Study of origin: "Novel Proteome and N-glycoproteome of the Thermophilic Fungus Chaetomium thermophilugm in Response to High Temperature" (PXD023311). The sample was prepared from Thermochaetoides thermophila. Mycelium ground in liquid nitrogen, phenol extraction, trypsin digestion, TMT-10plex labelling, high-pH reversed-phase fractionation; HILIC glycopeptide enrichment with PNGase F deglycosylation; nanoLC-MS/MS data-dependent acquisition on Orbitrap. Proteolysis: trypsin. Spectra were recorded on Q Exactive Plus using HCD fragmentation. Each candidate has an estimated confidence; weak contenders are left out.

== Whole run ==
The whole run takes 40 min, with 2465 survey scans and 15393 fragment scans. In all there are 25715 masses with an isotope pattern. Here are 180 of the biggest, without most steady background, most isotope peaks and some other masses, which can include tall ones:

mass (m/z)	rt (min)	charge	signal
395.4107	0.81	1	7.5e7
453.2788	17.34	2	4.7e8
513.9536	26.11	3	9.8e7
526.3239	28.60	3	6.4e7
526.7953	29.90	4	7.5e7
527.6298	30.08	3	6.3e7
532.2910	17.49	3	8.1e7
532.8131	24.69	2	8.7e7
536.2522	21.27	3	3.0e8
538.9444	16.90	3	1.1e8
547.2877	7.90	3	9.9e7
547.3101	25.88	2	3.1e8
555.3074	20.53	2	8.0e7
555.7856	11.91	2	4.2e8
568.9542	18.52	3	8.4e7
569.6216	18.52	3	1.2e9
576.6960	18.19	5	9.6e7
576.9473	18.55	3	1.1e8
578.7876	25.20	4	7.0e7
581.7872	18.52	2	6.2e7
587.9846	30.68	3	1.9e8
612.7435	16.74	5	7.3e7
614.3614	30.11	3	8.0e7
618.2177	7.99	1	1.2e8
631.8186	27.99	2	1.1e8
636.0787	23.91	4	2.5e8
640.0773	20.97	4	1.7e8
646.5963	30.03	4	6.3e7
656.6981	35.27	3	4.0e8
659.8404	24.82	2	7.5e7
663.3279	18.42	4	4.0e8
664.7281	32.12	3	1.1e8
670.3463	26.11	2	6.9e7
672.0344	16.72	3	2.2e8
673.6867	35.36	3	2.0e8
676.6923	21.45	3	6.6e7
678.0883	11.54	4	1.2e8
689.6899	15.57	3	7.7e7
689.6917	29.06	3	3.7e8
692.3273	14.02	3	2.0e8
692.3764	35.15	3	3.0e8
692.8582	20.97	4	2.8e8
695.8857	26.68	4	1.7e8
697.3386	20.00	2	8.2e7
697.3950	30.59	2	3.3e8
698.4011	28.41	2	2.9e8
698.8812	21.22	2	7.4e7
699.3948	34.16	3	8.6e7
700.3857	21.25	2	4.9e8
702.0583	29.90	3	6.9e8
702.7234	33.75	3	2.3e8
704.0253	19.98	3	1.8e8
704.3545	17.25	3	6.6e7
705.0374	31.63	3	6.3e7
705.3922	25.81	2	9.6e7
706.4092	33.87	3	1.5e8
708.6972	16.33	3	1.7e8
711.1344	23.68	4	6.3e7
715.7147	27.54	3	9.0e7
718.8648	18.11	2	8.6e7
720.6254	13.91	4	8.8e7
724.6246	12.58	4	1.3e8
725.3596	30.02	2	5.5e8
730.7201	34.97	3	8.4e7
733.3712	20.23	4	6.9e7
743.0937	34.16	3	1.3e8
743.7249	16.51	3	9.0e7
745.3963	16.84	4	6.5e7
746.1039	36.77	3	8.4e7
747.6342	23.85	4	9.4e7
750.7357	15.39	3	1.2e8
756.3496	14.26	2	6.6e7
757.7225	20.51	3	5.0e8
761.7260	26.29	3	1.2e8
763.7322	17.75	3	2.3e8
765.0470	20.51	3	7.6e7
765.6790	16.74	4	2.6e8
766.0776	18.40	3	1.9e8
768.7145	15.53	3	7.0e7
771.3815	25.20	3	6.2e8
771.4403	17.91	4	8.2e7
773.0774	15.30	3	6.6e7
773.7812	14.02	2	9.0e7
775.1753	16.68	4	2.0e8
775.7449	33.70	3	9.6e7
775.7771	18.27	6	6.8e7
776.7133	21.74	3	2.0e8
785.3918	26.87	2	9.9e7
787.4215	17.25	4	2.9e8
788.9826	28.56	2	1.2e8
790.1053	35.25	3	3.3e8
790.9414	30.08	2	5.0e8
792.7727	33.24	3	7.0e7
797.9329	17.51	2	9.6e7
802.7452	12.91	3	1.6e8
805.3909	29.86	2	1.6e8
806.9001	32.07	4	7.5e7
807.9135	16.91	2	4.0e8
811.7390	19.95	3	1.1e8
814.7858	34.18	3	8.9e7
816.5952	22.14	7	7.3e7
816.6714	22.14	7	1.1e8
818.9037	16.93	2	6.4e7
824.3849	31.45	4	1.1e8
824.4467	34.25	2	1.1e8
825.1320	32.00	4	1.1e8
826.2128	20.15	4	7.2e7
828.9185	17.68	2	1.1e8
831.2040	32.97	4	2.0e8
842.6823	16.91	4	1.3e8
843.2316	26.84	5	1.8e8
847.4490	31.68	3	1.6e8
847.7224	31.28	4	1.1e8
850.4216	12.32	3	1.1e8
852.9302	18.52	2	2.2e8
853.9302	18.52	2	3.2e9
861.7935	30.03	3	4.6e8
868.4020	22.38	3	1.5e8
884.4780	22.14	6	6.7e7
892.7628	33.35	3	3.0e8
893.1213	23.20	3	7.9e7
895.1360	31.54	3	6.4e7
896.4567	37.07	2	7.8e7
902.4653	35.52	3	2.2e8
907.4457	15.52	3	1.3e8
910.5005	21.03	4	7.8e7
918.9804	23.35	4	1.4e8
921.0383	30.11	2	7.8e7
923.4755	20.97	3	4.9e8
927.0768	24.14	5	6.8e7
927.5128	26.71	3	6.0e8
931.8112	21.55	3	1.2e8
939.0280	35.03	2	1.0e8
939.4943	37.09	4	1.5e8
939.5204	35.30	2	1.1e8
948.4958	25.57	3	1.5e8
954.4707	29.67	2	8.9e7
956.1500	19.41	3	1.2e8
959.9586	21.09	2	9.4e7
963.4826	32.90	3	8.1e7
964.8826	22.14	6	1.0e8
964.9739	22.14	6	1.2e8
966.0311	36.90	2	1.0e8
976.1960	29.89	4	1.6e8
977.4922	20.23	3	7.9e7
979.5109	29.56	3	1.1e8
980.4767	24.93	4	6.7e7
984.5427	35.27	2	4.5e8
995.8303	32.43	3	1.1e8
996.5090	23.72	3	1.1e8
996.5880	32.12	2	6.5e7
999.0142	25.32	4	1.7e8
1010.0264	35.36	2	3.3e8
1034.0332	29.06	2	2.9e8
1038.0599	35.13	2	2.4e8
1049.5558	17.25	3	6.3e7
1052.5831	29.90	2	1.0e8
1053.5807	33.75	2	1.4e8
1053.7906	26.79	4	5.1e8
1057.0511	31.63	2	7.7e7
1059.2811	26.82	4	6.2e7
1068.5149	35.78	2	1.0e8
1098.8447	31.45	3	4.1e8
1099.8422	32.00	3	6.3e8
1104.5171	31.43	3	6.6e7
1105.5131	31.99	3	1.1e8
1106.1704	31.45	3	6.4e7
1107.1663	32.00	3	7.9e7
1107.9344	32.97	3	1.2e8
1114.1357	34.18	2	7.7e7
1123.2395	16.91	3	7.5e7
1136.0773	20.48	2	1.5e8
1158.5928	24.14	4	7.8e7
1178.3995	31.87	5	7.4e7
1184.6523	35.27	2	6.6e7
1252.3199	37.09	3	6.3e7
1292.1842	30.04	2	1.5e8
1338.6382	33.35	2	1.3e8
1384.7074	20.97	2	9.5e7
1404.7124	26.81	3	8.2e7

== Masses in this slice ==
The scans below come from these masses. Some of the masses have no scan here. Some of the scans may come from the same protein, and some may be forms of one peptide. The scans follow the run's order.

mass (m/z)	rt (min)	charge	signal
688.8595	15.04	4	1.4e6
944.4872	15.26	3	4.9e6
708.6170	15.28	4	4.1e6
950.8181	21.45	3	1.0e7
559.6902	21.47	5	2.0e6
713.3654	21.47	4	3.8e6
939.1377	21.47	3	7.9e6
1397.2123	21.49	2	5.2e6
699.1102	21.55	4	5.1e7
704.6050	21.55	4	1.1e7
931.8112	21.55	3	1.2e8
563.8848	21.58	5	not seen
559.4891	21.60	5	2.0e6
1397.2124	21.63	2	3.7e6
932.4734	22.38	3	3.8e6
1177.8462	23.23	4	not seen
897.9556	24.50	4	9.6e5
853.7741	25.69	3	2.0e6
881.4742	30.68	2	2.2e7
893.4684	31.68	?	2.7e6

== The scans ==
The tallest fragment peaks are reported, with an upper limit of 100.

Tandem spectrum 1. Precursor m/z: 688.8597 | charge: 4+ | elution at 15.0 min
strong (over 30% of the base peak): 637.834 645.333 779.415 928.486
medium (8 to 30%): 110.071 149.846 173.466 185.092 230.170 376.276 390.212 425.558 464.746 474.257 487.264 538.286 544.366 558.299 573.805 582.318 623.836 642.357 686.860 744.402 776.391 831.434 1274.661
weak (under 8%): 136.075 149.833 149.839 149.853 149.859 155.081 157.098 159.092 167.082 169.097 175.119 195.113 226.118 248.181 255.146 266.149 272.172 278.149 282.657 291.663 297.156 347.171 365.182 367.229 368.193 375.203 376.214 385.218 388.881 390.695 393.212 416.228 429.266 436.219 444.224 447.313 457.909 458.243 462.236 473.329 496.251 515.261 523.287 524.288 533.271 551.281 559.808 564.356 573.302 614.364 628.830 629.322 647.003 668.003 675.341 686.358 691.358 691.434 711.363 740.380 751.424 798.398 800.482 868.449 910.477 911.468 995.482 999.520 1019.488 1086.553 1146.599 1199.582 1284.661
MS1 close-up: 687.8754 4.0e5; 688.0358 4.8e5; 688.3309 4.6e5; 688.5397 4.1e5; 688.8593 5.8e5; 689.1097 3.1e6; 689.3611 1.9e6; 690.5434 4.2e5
Possible peptides:
- (tmt)-FAGHHPAQAQPPPTSAPSVSASQPR 0.99
Source protein: Uncharacterized protein (CTHT_0029810, G0S8G6, Chaetomium thermophilum)
Fragment annotation:
* 110.071 = immonium H
* 157.098 = int(PS-CO)
* 167.082 = int(PS-H2O)
* 169.097 = int(PA)
* 175.119 = y1
* 185.092 = int(PS)
* 195.113 = int(PP)
* 226.118 = int(QP)
* 230.170 = intact tag
* 255.146 = y2-NH3
* 272.172 = y2
* 297.156 = int(PAQ)
* 368.193 = int(PAQA)
* 390.212 = b5++
* 393.212 = int(PPPT)
* 425.558 = b10+++
* 457.909 = b11+++
* 458.243 = b11+++ iso1
* 464.746 = y9++
* 474.257 = b7++
* 487.264 = y4
* 496.251 = int(PAQAQ)
* 538.286 = b8++
* 551.281 = int(PPPTSA)
* 558.299 = y5
* 573.805 = b9++
* 614.364 = a4
* 628.830 = b10-H2O++
* 629.322 = b10-NH3++
* 637.834 = b10++
* 642.357 = b4
* 645.333 = y6
* 686.358 = b11++
* 686.860 = b11++ iso1
* 691.358 = y14++
* 744.402 = y7
* 751.424 = a5
* 779.415 = b5
* 831.434 = y8
* 868.449 = b15-H2O++
* 910.477 = y9-H2O
* 928.486 = y9
* 999.520 = y10
* 1086.553 = y11
* 1146.599 = b9
* 1274.661 = b10
* 1284.661 = y13

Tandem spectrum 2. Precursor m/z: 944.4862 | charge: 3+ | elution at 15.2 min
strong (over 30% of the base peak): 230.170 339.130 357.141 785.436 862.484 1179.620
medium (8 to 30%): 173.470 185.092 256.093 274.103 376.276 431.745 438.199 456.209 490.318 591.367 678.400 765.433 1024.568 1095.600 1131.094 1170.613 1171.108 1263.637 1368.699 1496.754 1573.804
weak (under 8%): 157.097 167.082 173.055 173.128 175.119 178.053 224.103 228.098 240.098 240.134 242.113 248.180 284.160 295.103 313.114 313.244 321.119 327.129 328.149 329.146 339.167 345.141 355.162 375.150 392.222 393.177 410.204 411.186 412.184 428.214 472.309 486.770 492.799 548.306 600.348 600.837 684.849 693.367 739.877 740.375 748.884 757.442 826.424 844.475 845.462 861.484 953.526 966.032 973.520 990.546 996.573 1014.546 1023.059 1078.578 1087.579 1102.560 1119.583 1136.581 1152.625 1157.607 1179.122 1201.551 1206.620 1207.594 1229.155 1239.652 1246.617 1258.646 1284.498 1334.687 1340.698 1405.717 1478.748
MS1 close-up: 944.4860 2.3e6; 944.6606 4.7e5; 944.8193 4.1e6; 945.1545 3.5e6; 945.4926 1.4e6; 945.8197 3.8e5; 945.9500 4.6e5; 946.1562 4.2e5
Possible peptides:
- DGTTVPSENK(tmt)PAAAGSEQPSSTNK(tmt) 0.99
Source protein: Alpha-1,2-mannosyltransferase-like protein (CTHT_0037130, G0S7Q1, Chaetomium thermophilum)
Fragment annotation:
* 157.097 = int(PS-CO)
* 167.082 = int(PS-H2O)
* 173.055 = b2
* 185.092 = int(PS)
* 230.170 = intact tag
* 240.134 = int(PAA)
* 256.093 = b3-H2O
* 274.103 = b3
* 284.160 = int(VPS)
* 327.129 = int(SEQ-H2O)
* 345.141 = int(SEQ)
* 355.162 = int(EQP)
* 357.141 = b4-H2O
* 375.150 = b4
* 376.276 = y1
* 431.745 = y6++
* 456.209 = b5-H2O
* 472.309 = y2-H2O
* 486.770 = y7-H2O++
* 490.318 = y2
* 591.367 = y3
* 678.400 = y4
* 765.433 = y5
* 785.436 = int(PSENK(tmt))
* 844.475 = y6-H2O
* 845.462 = y6-NH3
* 862.484 = y6
* 966.032 = y15++
* 973.520 = y7-NH3
* 990.546 = y7
* 1014.546 = y16-NH3++
* 1023.059 = y16++
* 1078.578 = y17-H2O++
* 1087.579 = y17++
* 1102.560 = y8-NH3
* 1119.583 = y8
* 1131.094 = y18++
* 1170.613 = y19-H2O++
* 1171.108 = y19-NH3++
* 1179.620 = y19++
* 1206.620 = y9
* 1229.155 = y20++
* 1246.617 = y10-NH3
* 1258.646 = b10
* 1263.637 = y10
* 1334.687 = y11
* 1405.717 = y12
* 1573.804 = y14

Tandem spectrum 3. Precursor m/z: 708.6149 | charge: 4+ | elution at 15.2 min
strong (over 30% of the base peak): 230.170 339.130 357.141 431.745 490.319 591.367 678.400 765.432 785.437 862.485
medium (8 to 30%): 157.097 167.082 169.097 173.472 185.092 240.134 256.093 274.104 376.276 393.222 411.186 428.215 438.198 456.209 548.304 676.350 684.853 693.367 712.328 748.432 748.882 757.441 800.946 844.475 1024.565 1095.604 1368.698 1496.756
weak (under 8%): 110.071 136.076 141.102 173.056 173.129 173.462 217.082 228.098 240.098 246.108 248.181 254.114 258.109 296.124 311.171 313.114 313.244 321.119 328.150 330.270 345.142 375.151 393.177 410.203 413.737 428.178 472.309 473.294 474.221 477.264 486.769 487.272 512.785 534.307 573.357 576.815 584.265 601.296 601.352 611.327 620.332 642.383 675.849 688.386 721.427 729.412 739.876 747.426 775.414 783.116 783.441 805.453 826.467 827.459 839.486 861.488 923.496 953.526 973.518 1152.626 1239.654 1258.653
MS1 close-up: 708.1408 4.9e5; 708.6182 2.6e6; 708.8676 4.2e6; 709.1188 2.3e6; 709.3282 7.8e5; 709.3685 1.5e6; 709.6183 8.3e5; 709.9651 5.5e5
The same neutral mass as scan 2, in a different charge state and at about the same time. Shared peaks include that scan's b10, y1, y2, y3, y4, y5, y6 and y6++.
Possible peptides:
- DGTTVPSENK(tmt)PAAAGSEQPSSTNK(tmt) 0.90
Source protein: Alpha-1,2-mannosyltransferase-like protein (CTHT_0037130, G0S7Q1, Chaetomium thermophilum)
Fragment annotation:
* 141.102 = int(PA-CO)
* 157.097 = int(PS-CO)
* 167.082 = int(PS-H2O)
* 169.097 = int(PA)
* 173.056 = b2
* 185.092 = int(PS)
* 217.082 = int(SE)
* 230.170 = intact tag
* 240.098 = int(EQ-H2O)
* 240.134 = int(PAA)
* 246.108 = a3
* 256.093 = b3-H2O
* 258.109 = int(EQ)
* 274.104 = b3
* 311.171 = int(PAAA)
* 345.142 = int(SEQ)
* 357.141 = b4-H2O
* 375.151 = b4
* 376.276 = y1
* 428.178 = int(PSEN)
* 431.745 = y6++
* 456.209 = b5-H2O
* 472.309 = y2-H2O
* 473.294 = y2-NH3
* 474.221 = b5
* 486.769 = y7-H2O++
* 487.272 = y7-H2O++ iso1
* 490.319 = y2
* 573.357 = y3-H2O
* 591.367 = y3
* 601.352 = int(ENK(tmt))
* 678.400 = y4
* 688.386 = int(SENK(tmt))
* 747.426 = y5-H2O
* 765.432 = y5
* 785.437 = int(PSENK(tmt))
* 844.475 = y6-H2O
* 862.485 = y6
* 973.518 = y7-NH3
* 1258.653 = b10

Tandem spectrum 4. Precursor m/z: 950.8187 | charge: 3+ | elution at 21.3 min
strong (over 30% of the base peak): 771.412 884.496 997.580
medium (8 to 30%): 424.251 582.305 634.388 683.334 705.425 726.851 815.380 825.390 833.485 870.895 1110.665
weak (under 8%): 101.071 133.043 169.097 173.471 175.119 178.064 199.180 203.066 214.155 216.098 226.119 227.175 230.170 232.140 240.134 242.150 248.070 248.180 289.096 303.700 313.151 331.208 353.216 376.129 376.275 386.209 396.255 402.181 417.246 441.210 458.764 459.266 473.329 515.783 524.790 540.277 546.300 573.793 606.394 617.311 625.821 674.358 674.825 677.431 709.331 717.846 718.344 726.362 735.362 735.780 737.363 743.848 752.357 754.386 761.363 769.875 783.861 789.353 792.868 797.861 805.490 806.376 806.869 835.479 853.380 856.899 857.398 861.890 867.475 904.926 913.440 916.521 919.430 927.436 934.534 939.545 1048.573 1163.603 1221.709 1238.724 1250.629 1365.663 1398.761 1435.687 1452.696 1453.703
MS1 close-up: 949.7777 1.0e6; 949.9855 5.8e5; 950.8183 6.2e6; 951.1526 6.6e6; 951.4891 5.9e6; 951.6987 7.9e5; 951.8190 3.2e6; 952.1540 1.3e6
Possible peptides:
- (tmt)-H(cam)PIAQTNDSDSC(cam)QIIIPQSQVGR 0.90
Source protein: Rab GDP dissociation inhibitor (CTHT_0029670, G0S8F2, Chaetomium thermophilum)
Fragment annotation:
* 101.071 = immonium Q
* 133.043 = immonium C(cam)
* 175.119 = y1
* 199.180 = int(II-CO)
* 203.066 = int(DS)
* 214.155 = int(QI-CO)
* 216.098 = int(TN)
* 226.119 = int(PQ)
* 227.175 = int(II)
* 230.170 = intact tag
* 232.140 = y2
* 242.150 = int(QI)
* 248.070 = int(SC(cam))
* 289.096 = int(C(cam)Q)
* 313.151 = int(PQS)
* 331.208 = y3
* 353.216 = b4++
* 376.129 = int(SC(cam)Q)
* 386.209 = y7++
* 396.255 = a1
* 402.181 = int(C(cam)QI)
* 417.246 = b5++
* 424.251 = b1
* 441.210 = int(PQSQ)
* 458.764 = b6-H2O++
* 459.266 = y4
* 515.783 = b7-H2O++
* 524.790 = b7++
* 540.277 = int(PQSQV)
* 546.300 = y5
* 573.793 = b8-NH3++
* 582.305 = b8++
* 606.394 = a3
* 617.311 = b9-NH3++
* 625.821 = b9++
* 634.388 = b3
* 674.358 = y6
* 674.825 = b10-NH3++
* 677.431 = a4
* 683.334 = b10++
* 705.425 = b4
* 717.846 = b11-H2O++
* 718.344 = b11-H2O++ iso1
* 726.851 = b11++
* 754.386 = y7-NH3
* 771.412 = y7
* 797.861 = b12-H2O++
* 805.490 = a5
* 806.869 = b12++
* 833.485 = b5
* 861.890 = b13-H2O++
* 867.475 = y8-NH3
* 870.895 = b13++
* 884.496 = y8
* 916.521 = b6-H2O
* 927.436 = b14++
* 934.534 = b6
* 997.580 = y9
* 1048.573 = b7
* 1110.665 = y10
* 1163.603 = b8
* 1238.724 = y11
* 1250.629 = b9
* 1365.663 = b10
* 1398.761 = y12
* 1452.696 = b11
* 1453.703 = b11 iso1

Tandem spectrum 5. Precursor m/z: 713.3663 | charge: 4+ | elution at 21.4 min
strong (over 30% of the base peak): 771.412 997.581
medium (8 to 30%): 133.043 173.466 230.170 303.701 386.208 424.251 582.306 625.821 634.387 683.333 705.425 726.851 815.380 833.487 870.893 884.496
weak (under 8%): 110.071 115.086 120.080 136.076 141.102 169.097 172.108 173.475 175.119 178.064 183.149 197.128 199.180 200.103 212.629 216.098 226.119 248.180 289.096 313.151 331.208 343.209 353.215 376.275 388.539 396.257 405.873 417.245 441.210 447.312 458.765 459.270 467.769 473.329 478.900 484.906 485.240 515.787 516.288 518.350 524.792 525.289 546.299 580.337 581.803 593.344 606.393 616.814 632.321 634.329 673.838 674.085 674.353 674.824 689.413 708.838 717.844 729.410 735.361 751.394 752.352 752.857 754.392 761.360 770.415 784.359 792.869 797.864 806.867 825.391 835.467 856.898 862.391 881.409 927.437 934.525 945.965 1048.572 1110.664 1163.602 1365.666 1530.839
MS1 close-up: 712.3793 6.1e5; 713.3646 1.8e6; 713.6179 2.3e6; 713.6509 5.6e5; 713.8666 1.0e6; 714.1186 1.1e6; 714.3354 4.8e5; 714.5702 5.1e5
The same neutral mass as scan 4, in a different charge state and at about the same time. The peaks in common include that scan's y4, y5, y6, y7, y7++, y8, y9 and y10.
Possible peptides:
- (tmt)-H(cam)PIAQTNDSDSC(cam)QIIIPQSQVGR 0.90
Source protein: Rab GDP dissociation inhibitor (CTHT_0029670, G0S8F2, Chaetomium thermophilum)
Fragment annotation:
* 110.071 = immonium H
* 133.043 = immonium C(cam)
* 172.108 = int(AQ-CO)
* 175.119 = y1
* 200.103 = int(AQ)
* 212.629 = b1++
* 216.098 = int(TN)
* 226.119 = int(PQ)
* 230.170 = intact tag
* 289.096 = int(C(cam)Q)
* 313.151 = int(PQS)
* 331.208 = y3
* 353.215 = b4++
* 386.208 = y7++
* 396.257 = a1
* 417.245 = b5++
* 424.251 = b1
* 441.210 = int(PQSQ)
* 458.765 = b6-H2O++
* 459.270 = y4
* 467.769 = b6++
* 515.787 = b7-H2O++
* 516.288 = b7-H2O++ iso1
* 524.792 = b7++
* 546.299 = y5
* 582.306 = b8++
* 606.393 = a3
* 616.814 = b9-H2O++
* 625.821 = b9++
* 634.387 = b3
* 674.353 = y6
* 674.824 = b10-NH3++
* 683.333 = b10++
* 705.425 = b4
* 717.844 = b11-H2O++
* 726.851 = b11++
* 754.392 = y7-NH3
* 771.412 = y7
* 797.864 = b12-H2O++
* 806.867 = b12++
* 833.487 = b5
* 862.391 = b13-NH3++
* 870.893 = b13++
* 884.496 = y8
* 927.437 = b14++
* 934.525 = b6
* 997.581 = y9
* 1048.572 = b7
* 1110.664 = y10
* 1163.602 = b8
* 1365.666 = b10

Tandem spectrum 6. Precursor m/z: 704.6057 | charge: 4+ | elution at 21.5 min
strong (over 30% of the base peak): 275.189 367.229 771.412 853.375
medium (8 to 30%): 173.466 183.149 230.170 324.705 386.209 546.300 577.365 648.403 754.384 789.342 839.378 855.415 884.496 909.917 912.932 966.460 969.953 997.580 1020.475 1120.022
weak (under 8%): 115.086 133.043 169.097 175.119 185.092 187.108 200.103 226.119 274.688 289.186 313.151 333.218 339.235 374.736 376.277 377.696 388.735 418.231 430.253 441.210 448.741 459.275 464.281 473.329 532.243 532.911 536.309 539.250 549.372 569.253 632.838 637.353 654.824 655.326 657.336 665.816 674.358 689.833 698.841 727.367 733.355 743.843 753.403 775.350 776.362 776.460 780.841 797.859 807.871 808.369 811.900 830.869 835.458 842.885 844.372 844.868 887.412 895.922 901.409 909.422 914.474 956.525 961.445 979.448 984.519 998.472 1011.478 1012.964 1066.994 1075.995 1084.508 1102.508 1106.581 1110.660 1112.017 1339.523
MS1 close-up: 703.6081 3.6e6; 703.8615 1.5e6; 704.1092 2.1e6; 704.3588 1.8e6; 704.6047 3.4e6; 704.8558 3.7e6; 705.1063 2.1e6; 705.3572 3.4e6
Compared with scan 4, the neutral mass is about 35.04 Da lighter. Recurring here: that scan's y1, y5, y6, y7, y7++, y8, y9 and y10. Moved by the same mass, divided by the ion's charge: that scan's b10++ to 665.816, b12++ to 789.342, b13++ to 853.375, b14++ to 909.917.
Possible peptides:
- (tmt)-HPIAQTNDSDSC(cam)QIIIPQSQVGR, carrying a sodium ion in place of a proton (+21.982 Da) at an undetermined site 0.90
Source protein: Rab GDP dissociation inhibitor (CTHT_0029670, G0S8F2, Chaetomium thermophilum)
Fragment annotation:
* 133.043 = immonium C(cam)
* 175.119 = y1
* 200.103 = int(AQ)
* 226.119 = int(PQ)
* 230.170 = intact tag
* 289.186 = b3++
* 313.151 = int(PQS)
* 324.705 = b4++
* 339.235 = a1
* 367.229 = b1
* 377.696 = y7-NH3++
* 386.209 = y7++
* 388.735 = b5++
* 430.253 = b6-H2O++
* 441.210 = int(PQSQ)
* 464.281 = b2
* 546.300 = y5
* 549.372 = a3
* 577.365 = b3
* 648.403 = b4
* 657.336 = y6-NH3
* 665.816 = b10++
* 674.358 = y6
* 753.403 = y7-H2O
* 754.384 = y7-NH3
* 771.412 = y7
* 776.460 = b5
* 789.342 = b12++
* 811.900 = y14++
* 844.372 = b13-H2O++
* 844.868 = b13-NH3++
* 853.375 = b13++
* 855.415 = y15++
* 884.496 = y8
* 901.409 = b14-NH3++
* 909.917 = b14++
* 912.932 = y16++
* 961.445 = y17-NH3++
* 966.460 = b15++
* 969.953 = y17++
* 997.580 = y9
* 1011.478 = y18-H2O++
* 1020.475 = y18++
* 1075.995 = y19-NH3++
* 1084.508 = y19++
* 1106.581 = b8
* 1110.660 = y10
* 1120.022 = y20++

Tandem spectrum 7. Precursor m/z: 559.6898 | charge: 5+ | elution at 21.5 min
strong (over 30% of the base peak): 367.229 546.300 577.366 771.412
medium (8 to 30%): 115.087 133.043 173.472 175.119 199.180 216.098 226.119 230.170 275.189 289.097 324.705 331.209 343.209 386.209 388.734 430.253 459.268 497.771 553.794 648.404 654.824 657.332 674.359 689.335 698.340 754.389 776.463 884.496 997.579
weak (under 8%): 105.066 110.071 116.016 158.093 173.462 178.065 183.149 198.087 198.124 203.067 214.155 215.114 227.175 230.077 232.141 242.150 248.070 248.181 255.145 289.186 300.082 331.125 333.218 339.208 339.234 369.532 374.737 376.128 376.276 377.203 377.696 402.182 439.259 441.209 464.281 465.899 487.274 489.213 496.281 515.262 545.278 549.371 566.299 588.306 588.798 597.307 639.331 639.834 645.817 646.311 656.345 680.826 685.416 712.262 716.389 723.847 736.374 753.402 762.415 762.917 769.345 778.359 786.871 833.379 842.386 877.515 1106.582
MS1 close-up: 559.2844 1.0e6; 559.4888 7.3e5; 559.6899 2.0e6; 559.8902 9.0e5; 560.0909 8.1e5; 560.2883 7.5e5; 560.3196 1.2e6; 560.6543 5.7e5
Possible peptides:
- (tmt)-HPIAQTNDSDSC(cam)QIIIPQSQVGR via the M+1 peak 0.99
Source protein: Rab GDP dissociation inhibitor (CTHT_0029670, G0S8F2, Chaetomium thermophilum)
Fragment annotation:
* 110.071 = immonium H
* 133.043 = immonium C(cam)
* 158.093 = y1-NH3
* 175.119 = y1
* 198.087 = int(TN-H2O)
* 198.124 = int(PQ-CO)
* 199.180 = int(II-CO)
* 203.067 = int(DS)
* 214.155 = int(QI-CO)
* 215.114 = y2-NH3
* 216.098 = int(TN)
* 226.119 = int(PQ)
* 227.175 = int(II)
* 230.077 = int(ND)
* 230.170 = intact tag
* 232.141 = y2
* 242.150 = int(QI)
* 248.070 = int(SC(cam))
* 289.097 = int(C(cam)Q)
* 289.186 = b3++
* 324.705 = b4++
* 331.125 = int(TND)
* 331.209 = y3
* 339.234 = a1
* 367.229 = b1
* 376.128 = int(SC(cam)Q)
* 377.203 = y7-H2O++
* 377.696 = y7-NH3++
* 386.209 = y7++
* 388.734 = b5++
* 402.182 = int(C(cam)QI)
* 430.253 = b6-H2O++
* 439.259 = b6++
* 441.209 = int(PQSQ)
* 459.268 = y4
* 464.281 = b2
* 487.274 = b7-H2O++
* 489.213 = int(SC(cam)QI)
* 496.281 = b7++
* 515.262 = int(C(cam)QII)
* 545.278 = b8-NH3++
* 546.300 = y5
* 549.371 = a3
* 553.794 = b8++
* 577.366 = b3
* 588.306 = b9-H2O++
* 588.798 = b9-NH3++
* 597.307 = b9++
* 645.817 = b10-H2O++
* 646.311 = b10-NH3++
* 648.404 = b4
* 654.824 = b10++
* 656.345 = y6-H2O
* 657.332 = y6-NH3
* 674.359 = y6
* 689.335 = b11-H2O++
* 698.340 = b11++
* 753.402 = y7-H2O
* 754.389 = y7-NH3
* 769.345 = b12-H2O++
* 771.412 = y7
* 776.463 = b5
* 778.359 = b12++
* 833.379 = b13-H2O++
* 842.386 = b13++
* 877.515 = b6
* 884.496 = y8
* 997.579 = y9
* 1106.582 = b8

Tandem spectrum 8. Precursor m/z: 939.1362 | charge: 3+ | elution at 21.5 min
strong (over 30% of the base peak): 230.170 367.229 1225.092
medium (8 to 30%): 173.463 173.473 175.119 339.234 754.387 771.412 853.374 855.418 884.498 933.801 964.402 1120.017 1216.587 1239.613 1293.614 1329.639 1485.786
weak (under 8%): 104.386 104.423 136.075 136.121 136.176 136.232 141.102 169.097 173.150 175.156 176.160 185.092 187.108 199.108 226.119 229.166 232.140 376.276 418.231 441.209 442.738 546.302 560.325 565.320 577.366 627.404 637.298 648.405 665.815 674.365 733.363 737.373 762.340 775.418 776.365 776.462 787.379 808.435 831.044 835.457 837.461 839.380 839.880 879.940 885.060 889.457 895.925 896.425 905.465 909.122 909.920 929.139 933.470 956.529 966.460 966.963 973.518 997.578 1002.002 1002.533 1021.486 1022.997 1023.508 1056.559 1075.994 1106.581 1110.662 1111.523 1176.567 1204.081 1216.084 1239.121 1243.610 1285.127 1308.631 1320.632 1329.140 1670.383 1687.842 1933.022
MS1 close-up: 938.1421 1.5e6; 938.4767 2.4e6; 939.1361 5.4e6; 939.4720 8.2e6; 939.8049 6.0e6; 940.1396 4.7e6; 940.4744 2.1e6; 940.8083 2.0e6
The same neutral mass as scan 6, at another charge and at about the same time. Recurring here: scan 6's y5, y6, y7, y8, y9, y10, y15++ and y20++.
Possible peptides:
- (tmt)-HPIAQTNDSDSC(cam)QIIIPQSQVGR and a sodium ion in place of a proton (+21.982 Da), position not fixed by the fragments 0.90
Source protein: Rab GDP dissociation inhibitor (CTHT_0029670, G0S8F2, Chaetomium thermophilum)
Fragment annotation:
* 175.119 = y1
* 226.119 = int(PQ)
* 230.170 = intact tag
* 232.140 = y2
* 339.234 = a1
* 367.229 = b1
* 441.209 = int(PQSQ)
* 546.302 = y5
* 577.366 = b3
* 648.405 = b4
* 665.815 = b10++
* 674.365 = y6
* 754.387 = y7-NH3
* 771.412 = y7
* 776.462 = b5
* 853.374 = b13++
* 855.418 = y15++
* 884.498 = y8
* 909.920 = b14++
* 933.470 = precursor-NH3+++
* 933.801 = precursor-NH3+++ iso1
* 966.460 = b15++
* 966.963 = b15++ iso1
* 997.578 = y9
* 1022.997 = b16++
* 1023.508 = b16++ iso1
* 1075.994 = y19-NH3++
* 1106.581 = b8
* 1110.662 = y10
* 1120.017 = y20++
* 1176.567 = y21++
* 1216.084 = y22-H2O++
* 1216.587 = y22-NH3++
* 1225.092 = y22++
* 1485.786 = y13

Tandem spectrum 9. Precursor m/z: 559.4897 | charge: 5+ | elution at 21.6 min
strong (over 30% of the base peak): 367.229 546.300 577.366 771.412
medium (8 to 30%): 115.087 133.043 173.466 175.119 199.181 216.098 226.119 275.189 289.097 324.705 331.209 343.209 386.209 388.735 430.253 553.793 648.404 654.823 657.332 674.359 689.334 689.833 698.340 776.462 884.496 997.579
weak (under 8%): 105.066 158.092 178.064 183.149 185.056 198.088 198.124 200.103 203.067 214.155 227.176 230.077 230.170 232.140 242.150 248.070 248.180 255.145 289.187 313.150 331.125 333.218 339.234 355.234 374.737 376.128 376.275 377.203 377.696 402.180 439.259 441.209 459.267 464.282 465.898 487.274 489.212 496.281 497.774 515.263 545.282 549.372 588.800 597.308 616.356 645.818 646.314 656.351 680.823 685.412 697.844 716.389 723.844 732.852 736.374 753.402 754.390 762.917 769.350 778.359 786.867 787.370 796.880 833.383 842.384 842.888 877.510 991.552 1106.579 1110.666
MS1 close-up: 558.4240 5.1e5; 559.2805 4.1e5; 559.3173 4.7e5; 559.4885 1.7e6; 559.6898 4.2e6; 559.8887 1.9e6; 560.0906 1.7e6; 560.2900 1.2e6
Compared with scan 4, this peptide measures about 57.02 Da lighter. The peaks in common include scan 4's y4, y5, y6, y7, y7++, y8, y9 and y10. Moved by the same mass, divided by the ion's charge: that scan's b1 to 367.229, b3 to 577.366, b4 to 648.404, b4++ to 324.705, b5 to 776.462.
Possible peptides:
- (tmt)-HPIAQTNDSDSC(cam)QIIIPQSQVGR 0.99
Source protein: Rab GDP dissociation inhibitor (CTHT_0029670, G0S8F2, Chaetomium thermophilum)
Fragment annotation:
* 133.043 = immonium C(cam)
* 158.092 = y1-NH3
* 175.119 = y1
* 185.056 = int(DS-H2O)
* 198.088 = int(TN-H2O)
* 198.124 = int(PQ-CO)
* 199.181 = int(II-CO)
* 200.103 = int(AQ)
* 203.067 = int(DS)
* 214.155 = int(QI-CO)
* 216.098 = int(TN)
* 226.119 = int(PQ)
* 227.176 = int(II)
* 230.077 = int(ND)
* 230.170 = intact tag
* 232.140 = y2
* 242.150 = int(QI)
* 248.070 = int(SC(cam))
* 289.097 = int(C(cam)Q)
* 289.187 = b3++
* 313.150 = int(PQS)
* 324.705 = b4++
* 331.125 = int(TND)
* 331.209 = y3
* 339.234 = a1
* 355.234 = int(QII)
* 367.229 = b1
* 376.128 = int(SC(cam)Q)
* 377.203 = y7-H2O++
* 377.696 = y7-NH3++
* 386.209 = y7++
* 388.735 = b5++
* 402.180 = int(C(cam)QI)
* 430.253 = b6-H2O++
* 439.259 = b6++
* 441.209 = int(PQSQ)
* 459.267 = y4
* 464.282 = b2
* 487.274 = b7-H2O++
* 489.212 = int(SC(cam)QI)
* 496.281 = b7++
* 515.263 = int(C(cam)QII)
* 545.282 = b8-NH3++
* 546.300 = y5
* 549.372 = a3
* 553.793 = b8++
* 577.366 = b3
* 588.800 = b9-NH3++
* 597.308 = b9++
* 645.818 = b10-H2O++
* 646.314 = b10-NH3++
* 648.404 = b4
* 654.823 = b10++
* 656.351 = y6-H2O
* 657.332 = y6-NH3
* 674.359 = y6
* 689.334 = b11-H2O++
* 689.833 = b11-H2O++ iso1
* 698.340 = b11++
* 753.402 = y7-H2O
* 754.390 = y7-NH3
* 769.350 = b12-H2O++
* 771.412 = y7
* 776.462 = b5
* 778.359 = b12++
* 833.383 = b13-H2O++
* 842.384 = b13++
* 842.888 = b13++ iso1
* 877.510 = b6
* 884.496 = y8
* 991.552 = b7
* 997.579 = y9
* 1106.579 = b8
* 1110.666 = y10

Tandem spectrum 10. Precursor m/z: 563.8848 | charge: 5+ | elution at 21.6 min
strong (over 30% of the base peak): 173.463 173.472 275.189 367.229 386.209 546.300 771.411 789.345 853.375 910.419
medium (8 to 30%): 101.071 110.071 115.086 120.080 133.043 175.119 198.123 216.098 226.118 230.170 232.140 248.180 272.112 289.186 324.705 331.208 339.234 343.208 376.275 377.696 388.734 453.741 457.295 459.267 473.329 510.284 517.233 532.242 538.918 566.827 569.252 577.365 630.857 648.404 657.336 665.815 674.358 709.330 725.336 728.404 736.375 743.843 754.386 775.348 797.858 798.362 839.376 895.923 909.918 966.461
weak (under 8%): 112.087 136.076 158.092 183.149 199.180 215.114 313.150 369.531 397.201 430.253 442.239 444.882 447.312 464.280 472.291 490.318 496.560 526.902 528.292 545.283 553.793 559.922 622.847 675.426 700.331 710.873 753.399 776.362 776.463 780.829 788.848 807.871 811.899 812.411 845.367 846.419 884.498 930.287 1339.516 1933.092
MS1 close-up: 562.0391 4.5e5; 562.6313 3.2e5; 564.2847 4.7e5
Same neutral mass as scan 8, at another charge and at about the same time. Shared peaks include that scan's b14++, b15++, y1, y2, y5, y6, y7 and y8.
Possible peptides:
- (tmt)-HPIAQTNDSDSC(cam)QIIIPQSQVGR with a sodium ion in place of a proton (+21.982 Da); the site is not settled 0.90
Source protein: Rab GDP dissociation inhibitor (CTHT_0029670, G0S8F2, Chaetomium thermophilum)
Fragment annotation:
* 101.071 = immonium Q
* 110.071 = immonium H
* 112.087 = immonium R-NH3
* 133.043 = immonium C(cam)
* 158.092 = y1-NH3
* 175.119 = y1
* 198.123 = int(PQ-CO)
* 215.114 = y2-NH3
* 216.098 = int(TN)
* 226.118 = int(PQ)
* 230.170 = intact tag
* 232.140 = y2
* 289.186 = b3++
* 313.150 = int(PQS)
* 324.705 = b4++
* 331.208 = y3
* 339.234 = a1
* 367.229 = b1
* 377.696 = y7-NH3++
* 386.209 = y7++
* 388.734 = b5++
* 430.253 = b6-H2O++
* 442.239 = y4-NH3
* 459.267 = y4
* 464.280 = b2
* 528.292 = y5-H2O
* 545.283 = b8-NH3++
* 546.300 = y5
* 553.793 = b8++
* 577.365 = b3
* 648.404 = b4
* 657.336 = y6-NH3
* 665.815 = b10++
* 674.358 = y6
* 700.331 = b11-H2O++
* 709.330 = b11++
* 753.399 = y7-H2O
* 754.386 = y7-NH3
* 771.411 = y7
* 776.463 = b5
* 780.829 = b12-NH3++
* 789.345 = b12++
* 811.899 = y14++
* 846.419 = y15-H2O++
* 853.375 = b13++
* 884.498 = y8
* 909.918 = b14++
* 910.419 = b14++ iso1
* 966.461 = b15++

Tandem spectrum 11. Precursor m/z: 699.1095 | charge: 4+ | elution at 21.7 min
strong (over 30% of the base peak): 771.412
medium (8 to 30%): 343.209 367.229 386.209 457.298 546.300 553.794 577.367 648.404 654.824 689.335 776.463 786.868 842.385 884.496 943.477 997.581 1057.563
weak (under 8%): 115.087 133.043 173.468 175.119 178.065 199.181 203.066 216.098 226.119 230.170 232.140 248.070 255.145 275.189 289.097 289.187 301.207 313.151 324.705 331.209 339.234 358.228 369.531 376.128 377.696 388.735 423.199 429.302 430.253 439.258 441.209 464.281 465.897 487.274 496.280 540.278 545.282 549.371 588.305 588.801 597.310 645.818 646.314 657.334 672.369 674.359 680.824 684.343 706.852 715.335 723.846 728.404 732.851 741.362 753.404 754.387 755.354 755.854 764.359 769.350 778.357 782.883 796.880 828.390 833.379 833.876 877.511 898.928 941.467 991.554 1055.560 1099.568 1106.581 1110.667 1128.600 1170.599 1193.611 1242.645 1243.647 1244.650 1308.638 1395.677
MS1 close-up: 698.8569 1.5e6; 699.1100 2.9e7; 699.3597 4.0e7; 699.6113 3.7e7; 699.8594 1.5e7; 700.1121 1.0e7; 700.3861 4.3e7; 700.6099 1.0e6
The same neutral mass as scan 9, at another charge and at about the same time. Recurring here: scan 9's y3, y5, y6, y7, y7++, y8, y9 and y10.
Possible peptides:
- (tmt)-HPIAQTNDSDSC(cam)QIIIPQSQVGR 0.99
Source protein: Rab GDP dissociation inhibitor (CTHT_0029670, G0S8F2, Chaetomium thermophilum)
Fragment annotation:
* 133.043 = immonium C(cam)
* 175.119 = y1
* 203.066 = int(DS)
* 216.098 = int(TN)
* 226.119 = int(PQ)
* 230.170 = intact tag
* 232.140 = y2
* 248.070 = int(SC(cam))
* 289.097 = int(C(cam)Q)
* 289.187 = b3++
* 313.151 = int(PQS)
* 324.705 = b4++
* 331.209 = y3
* 339.234 = a1
* 367.229 = b1
* 376.128 = int(SC(cam)Q)
* 377.696 = y7-NH3++
* 386.209 = y7++
* 388.735 = b5++
* 430.253 = b6-H2O++
* 439.258 = b6++
* 441.209 = int(PQSQ)
* 464.281 = b2
* 487.274 = b7-H2O++
* 496.280 = b7++
* 540.278 = int(PQSQV)
* 545.282 = b8-NH3++
* 546.300 = y5
* 549.371 = a3
* 553.794 = b8++
* 577.367 = b3
* 588.305 = b9-H2O++
* 588.801 = b9-NH3++
* 597.310 = b9++
* 645.818 = b10-H2O++
* 646.314 = b10-NH3++
* 648.404 = b4
* 654.824 = b10++
* 657.334 = y6-NH3
* 674.359 = y6
* 689.335 = b11-H2O++
* 753.404 = y7-H2O
* 754.387 = y7-NH3
* 769.350 = b12-H2O++
* 771.412 = y7
* 776.463 = b5
* 778.357 = b12++
* 833.379 = b13-H2O++
* 833.876 = b13-NH3++
* 842.385 = b13++
* 877.511 = b6
* 884.496 = y8
* 898.928 = b14++
* 991.554 = b7
* 997.581 = y9
* 1106.581 = b8
* 1110.667 = y10
* 1193.611 = b9
* 1308.638 = b10
* 1395.677 = b11

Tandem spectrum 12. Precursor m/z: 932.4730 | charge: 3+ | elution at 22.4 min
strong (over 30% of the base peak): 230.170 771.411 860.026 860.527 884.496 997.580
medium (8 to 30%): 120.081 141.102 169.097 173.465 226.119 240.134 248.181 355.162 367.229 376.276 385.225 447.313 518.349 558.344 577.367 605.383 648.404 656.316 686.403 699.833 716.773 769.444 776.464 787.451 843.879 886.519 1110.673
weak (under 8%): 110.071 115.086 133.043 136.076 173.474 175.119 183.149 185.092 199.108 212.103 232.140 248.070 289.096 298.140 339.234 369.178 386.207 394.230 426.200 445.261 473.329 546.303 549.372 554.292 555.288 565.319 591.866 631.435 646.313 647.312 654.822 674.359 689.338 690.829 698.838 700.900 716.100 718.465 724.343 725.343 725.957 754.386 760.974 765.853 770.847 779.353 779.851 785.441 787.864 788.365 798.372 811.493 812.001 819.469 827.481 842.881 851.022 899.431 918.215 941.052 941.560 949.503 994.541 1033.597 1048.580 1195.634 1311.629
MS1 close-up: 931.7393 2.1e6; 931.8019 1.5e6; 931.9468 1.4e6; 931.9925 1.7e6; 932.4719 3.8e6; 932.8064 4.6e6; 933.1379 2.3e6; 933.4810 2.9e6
Possible peptides:
- (tmt)-HPIAQTN(deam)DSDSC(cam)QIIIPQSQVGR via the M+1 peak 0.75
- (tmt)-HPIAQTNDSDSC(cam)Q(deam)IIIPQSQVGR via the M+1 peak 0.15
Source protein: Rab GDP dissociation inhibitor (CTHT_0029670, G0S8F2, Chaetomium thermophilum)
Fragment annotation, taking the likeliest candidate:
* 110.071 = immonium H
* 133.043 = immonium C(cam)
* 175.119 = y1
* 230.170 = intact tag
* 232.140 = y2
* 339.234 = a1
* 367.229 = b1
* 386.207 = y7++
* 546.303 = y5
* 549.372 = a3
* 554.292 = b8++
* 577.367 = b3
* 646.313 = b10-H2O++
* 648.404 = b4
* 674.359 = y6
* 698.838 = b11++
* 754.386 = y7-NH3
* 771.411 = y7
* 776.464 = b5
* 842.881 = b13++
* 884.496 = y8
* 899.431 = b14++
* 997.580 = y9
* 1110.673 = y10

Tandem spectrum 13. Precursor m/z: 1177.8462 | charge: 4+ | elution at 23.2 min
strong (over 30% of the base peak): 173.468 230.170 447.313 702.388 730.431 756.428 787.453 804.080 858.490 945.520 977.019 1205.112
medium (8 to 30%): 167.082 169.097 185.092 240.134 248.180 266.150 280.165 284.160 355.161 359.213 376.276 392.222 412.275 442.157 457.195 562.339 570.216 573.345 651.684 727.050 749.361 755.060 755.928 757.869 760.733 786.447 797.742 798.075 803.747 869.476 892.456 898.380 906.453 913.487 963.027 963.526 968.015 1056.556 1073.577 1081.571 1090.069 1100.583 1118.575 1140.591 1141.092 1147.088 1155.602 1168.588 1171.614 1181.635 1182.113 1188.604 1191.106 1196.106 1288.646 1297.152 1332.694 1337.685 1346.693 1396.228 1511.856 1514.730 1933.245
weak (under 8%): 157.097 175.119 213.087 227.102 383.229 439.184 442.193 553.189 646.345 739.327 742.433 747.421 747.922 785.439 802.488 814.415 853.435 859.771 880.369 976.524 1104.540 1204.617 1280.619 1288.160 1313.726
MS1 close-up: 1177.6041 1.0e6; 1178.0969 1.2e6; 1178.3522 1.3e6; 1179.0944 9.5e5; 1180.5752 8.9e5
Possible peptides: no confident match

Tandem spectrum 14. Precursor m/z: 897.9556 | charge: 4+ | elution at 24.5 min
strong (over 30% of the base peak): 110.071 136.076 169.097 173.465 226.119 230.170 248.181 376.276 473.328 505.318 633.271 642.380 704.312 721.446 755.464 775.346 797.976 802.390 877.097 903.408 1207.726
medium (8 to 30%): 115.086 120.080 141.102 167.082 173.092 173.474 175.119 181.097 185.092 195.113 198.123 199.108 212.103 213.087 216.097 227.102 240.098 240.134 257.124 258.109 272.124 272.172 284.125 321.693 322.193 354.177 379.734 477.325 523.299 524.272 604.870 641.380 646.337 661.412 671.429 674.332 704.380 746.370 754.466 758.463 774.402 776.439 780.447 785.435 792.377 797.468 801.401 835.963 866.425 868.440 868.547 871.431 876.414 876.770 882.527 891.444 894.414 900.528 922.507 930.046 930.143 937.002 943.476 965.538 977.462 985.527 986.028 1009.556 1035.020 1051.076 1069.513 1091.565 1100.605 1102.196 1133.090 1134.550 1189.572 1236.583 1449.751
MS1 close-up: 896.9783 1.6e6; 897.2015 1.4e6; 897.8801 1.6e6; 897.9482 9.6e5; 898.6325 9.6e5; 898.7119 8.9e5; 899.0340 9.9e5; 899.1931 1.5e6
Possible peptides: unassigned

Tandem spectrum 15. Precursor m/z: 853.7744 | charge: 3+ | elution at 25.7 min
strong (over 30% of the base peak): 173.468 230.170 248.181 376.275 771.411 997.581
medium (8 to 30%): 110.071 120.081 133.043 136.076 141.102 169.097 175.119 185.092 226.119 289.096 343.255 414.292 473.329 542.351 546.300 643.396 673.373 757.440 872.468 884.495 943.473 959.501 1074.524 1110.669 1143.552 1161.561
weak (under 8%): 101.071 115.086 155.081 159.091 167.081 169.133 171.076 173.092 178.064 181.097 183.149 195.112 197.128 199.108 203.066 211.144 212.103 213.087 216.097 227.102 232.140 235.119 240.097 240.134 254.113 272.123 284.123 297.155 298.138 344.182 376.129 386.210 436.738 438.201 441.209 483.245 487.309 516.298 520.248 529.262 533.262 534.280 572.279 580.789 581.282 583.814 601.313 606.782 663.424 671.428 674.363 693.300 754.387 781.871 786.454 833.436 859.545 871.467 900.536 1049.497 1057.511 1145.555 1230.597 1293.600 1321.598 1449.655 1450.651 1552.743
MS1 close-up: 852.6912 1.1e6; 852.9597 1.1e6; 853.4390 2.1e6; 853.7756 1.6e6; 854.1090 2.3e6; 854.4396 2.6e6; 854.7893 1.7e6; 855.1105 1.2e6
Relative to scan 11, this peptide measures about 234.11 Da lighter. Recurring here: scan 11's y2, y5, y6, y7, y7++, y8, y9 and y10. Moved by the same mass: that scan's b3 to 343.255 (b1 here), b4 to 414.292 (b2 here), b5 to 542.351 (b3 here), b6 to 643.396 (b4 here), b7 to 757.440 (b5 here).
Possible peptides:
- (tmt)-IAQTNDSDSC(cam)QIIIPQSQVGR 0.99
Source protein: Rab GDP dissociation inhibitor (CTHT_0029670, G0S8F2, Chaetomium thermophilum)
Fragment annotation:
* 101.071 = immonium Q
* 133.043 = immonium C(cam)
* 175.119 = y1
* 230.170 = intact tag
* 232.140 = y2
* 343.255 = b1
* 376.129 = int(SC(cam)Q)
* 386.210 = y7++
* 414.292 = b2
* 441.209 = int(PQSQ)
* 542.351 = b3
* 546.300 = y5
* 643.396 = b4
* 674.363 = y6
* 754.387 = y7-NH3
* 757.440 = b5
* 771.411 = y7
* 872.468 = b6
* 884.495 = y8
* 959.501 = b7
* 997.581 = y9
* 1057.511 = b8-NH3
* 1074.524 = b8
* 1110.669 = y10
* 1143.552 = b9-H2O
* 1161.561 = b9
* 1293.600 = a10
* 1321.598 = b10
* 1449.655 = b11
* 1450.651 = b11 iso1

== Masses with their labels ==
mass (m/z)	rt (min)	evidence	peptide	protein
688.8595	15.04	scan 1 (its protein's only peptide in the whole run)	(tmt)-FAGHHPAQAQPPPTSAPSVSASQPR	Uncharacterized protein (G0S8G6) (rests on one peptide)
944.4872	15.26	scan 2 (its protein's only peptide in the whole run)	DGTTVPSENK(tmt)PAAAGSEQPSSTNK(tmt)	Alpha-1,2-mannosyltransferase-like protein (G0S7Q1) (rests on one peptide)
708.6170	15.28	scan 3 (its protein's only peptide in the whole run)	DGTTVPSENK(tmt)PAAAGSEQPSSTNK(tmt)	Alpha-1,2-mannosyltransferase-like protein (G0S7Q1) (rests on one peptide)
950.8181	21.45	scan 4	(tmt)-H(cam)PIAQTNDSDSC(cam)QIIIPQSQVGR	Rab GDP dissociation inhibitor (G0S8F2)
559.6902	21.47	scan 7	(tmt)-HPIAQTNDSDSC(cam)QIIIPQSQVGR via the M+1 peak	Rab GDP dissociation inhibitor (G0S8F2)
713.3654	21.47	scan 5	(tmt)-H(cam)PIAQTNDSDSC(cam)QIIIPQSQVGR	Rab GDP dissociation inhibitor (G0S8F2)
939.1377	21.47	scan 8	(tmt)-HPIAQTNDSDSC(cam)QIIIPQSQVGR with a sodium ion in place of a proton (+21.982 Da); the site is not settled	Rab GDP dissociation inhibitor (G0S8F2)
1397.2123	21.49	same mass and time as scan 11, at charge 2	(tmt)-HPIAQTNDSDSC(cam)QIIIPQSQVGR	Rab GDP dissociation inhibitor (G0S8F2)
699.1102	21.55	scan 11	(tmt)-HPIAQTNDSDSC(cam)QIIIPQSQVGR	Rab GDP dissociation inhibitor (G0S8F2)
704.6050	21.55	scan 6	(tmt)-HPIAQTNDSDSC(cam)QIIIPQSQVGR + a sodium ion in place of a proton (+21.982 Da) (site open)	Rab GDP dissociation inhibitor (G0S8F2)
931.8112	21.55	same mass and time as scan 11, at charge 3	(tmt)-HPIAQTNDSDSC(cam)QIIIPQSQVGR	Rab GDP dissociation inhibitor (G0S8F2)
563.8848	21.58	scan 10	(tmt)-HPIAQTNDSDSC(cam)QIIIPQSQVGR and a sodium ion in place of a proton (+21.982 Da), position not fixed by the fragments	Rab GDP dissociation inhibitor (G0S8F2)
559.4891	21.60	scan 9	(tmt)-HPIAQTNDSDSC(cam)QIIIPQSQVGR	Rab GDP dissociation inhibitor (G0S8F2)
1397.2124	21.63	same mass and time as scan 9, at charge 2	(tmt)-HPIAQTNDSDSC(cam)QIIIPQSQVGR	Rab GDP dissociation inhibitor (G0S8F2)
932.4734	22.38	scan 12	(tmt)-HPIAQTN(deam)DSDSC(cam)QIIIPQSQVGR via the M+1 peak (uncertain)	Rab GDP dissociation inhibitor (G0S8F2)
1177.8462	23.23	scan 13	unknown	-
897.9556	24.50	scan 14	unknown	-
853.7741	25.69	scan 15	(tmt)-IAQTNDSDSC(cam)QIIIPQSQVGR	Rab GDP dissociation inhibitor (G0S8F2)
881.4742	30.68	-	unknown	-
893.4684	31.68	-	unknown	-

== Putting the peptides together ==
- Scans 4, 5, 6, 7, 8, 9, 10, 11, 12 and 15: 2 peptides of Rab GDP dissociation inhibitor (CTHT_0029670, G0S8F2, Chaetomium thermophilum). These scans cover residues 326-348 of its 465 residues.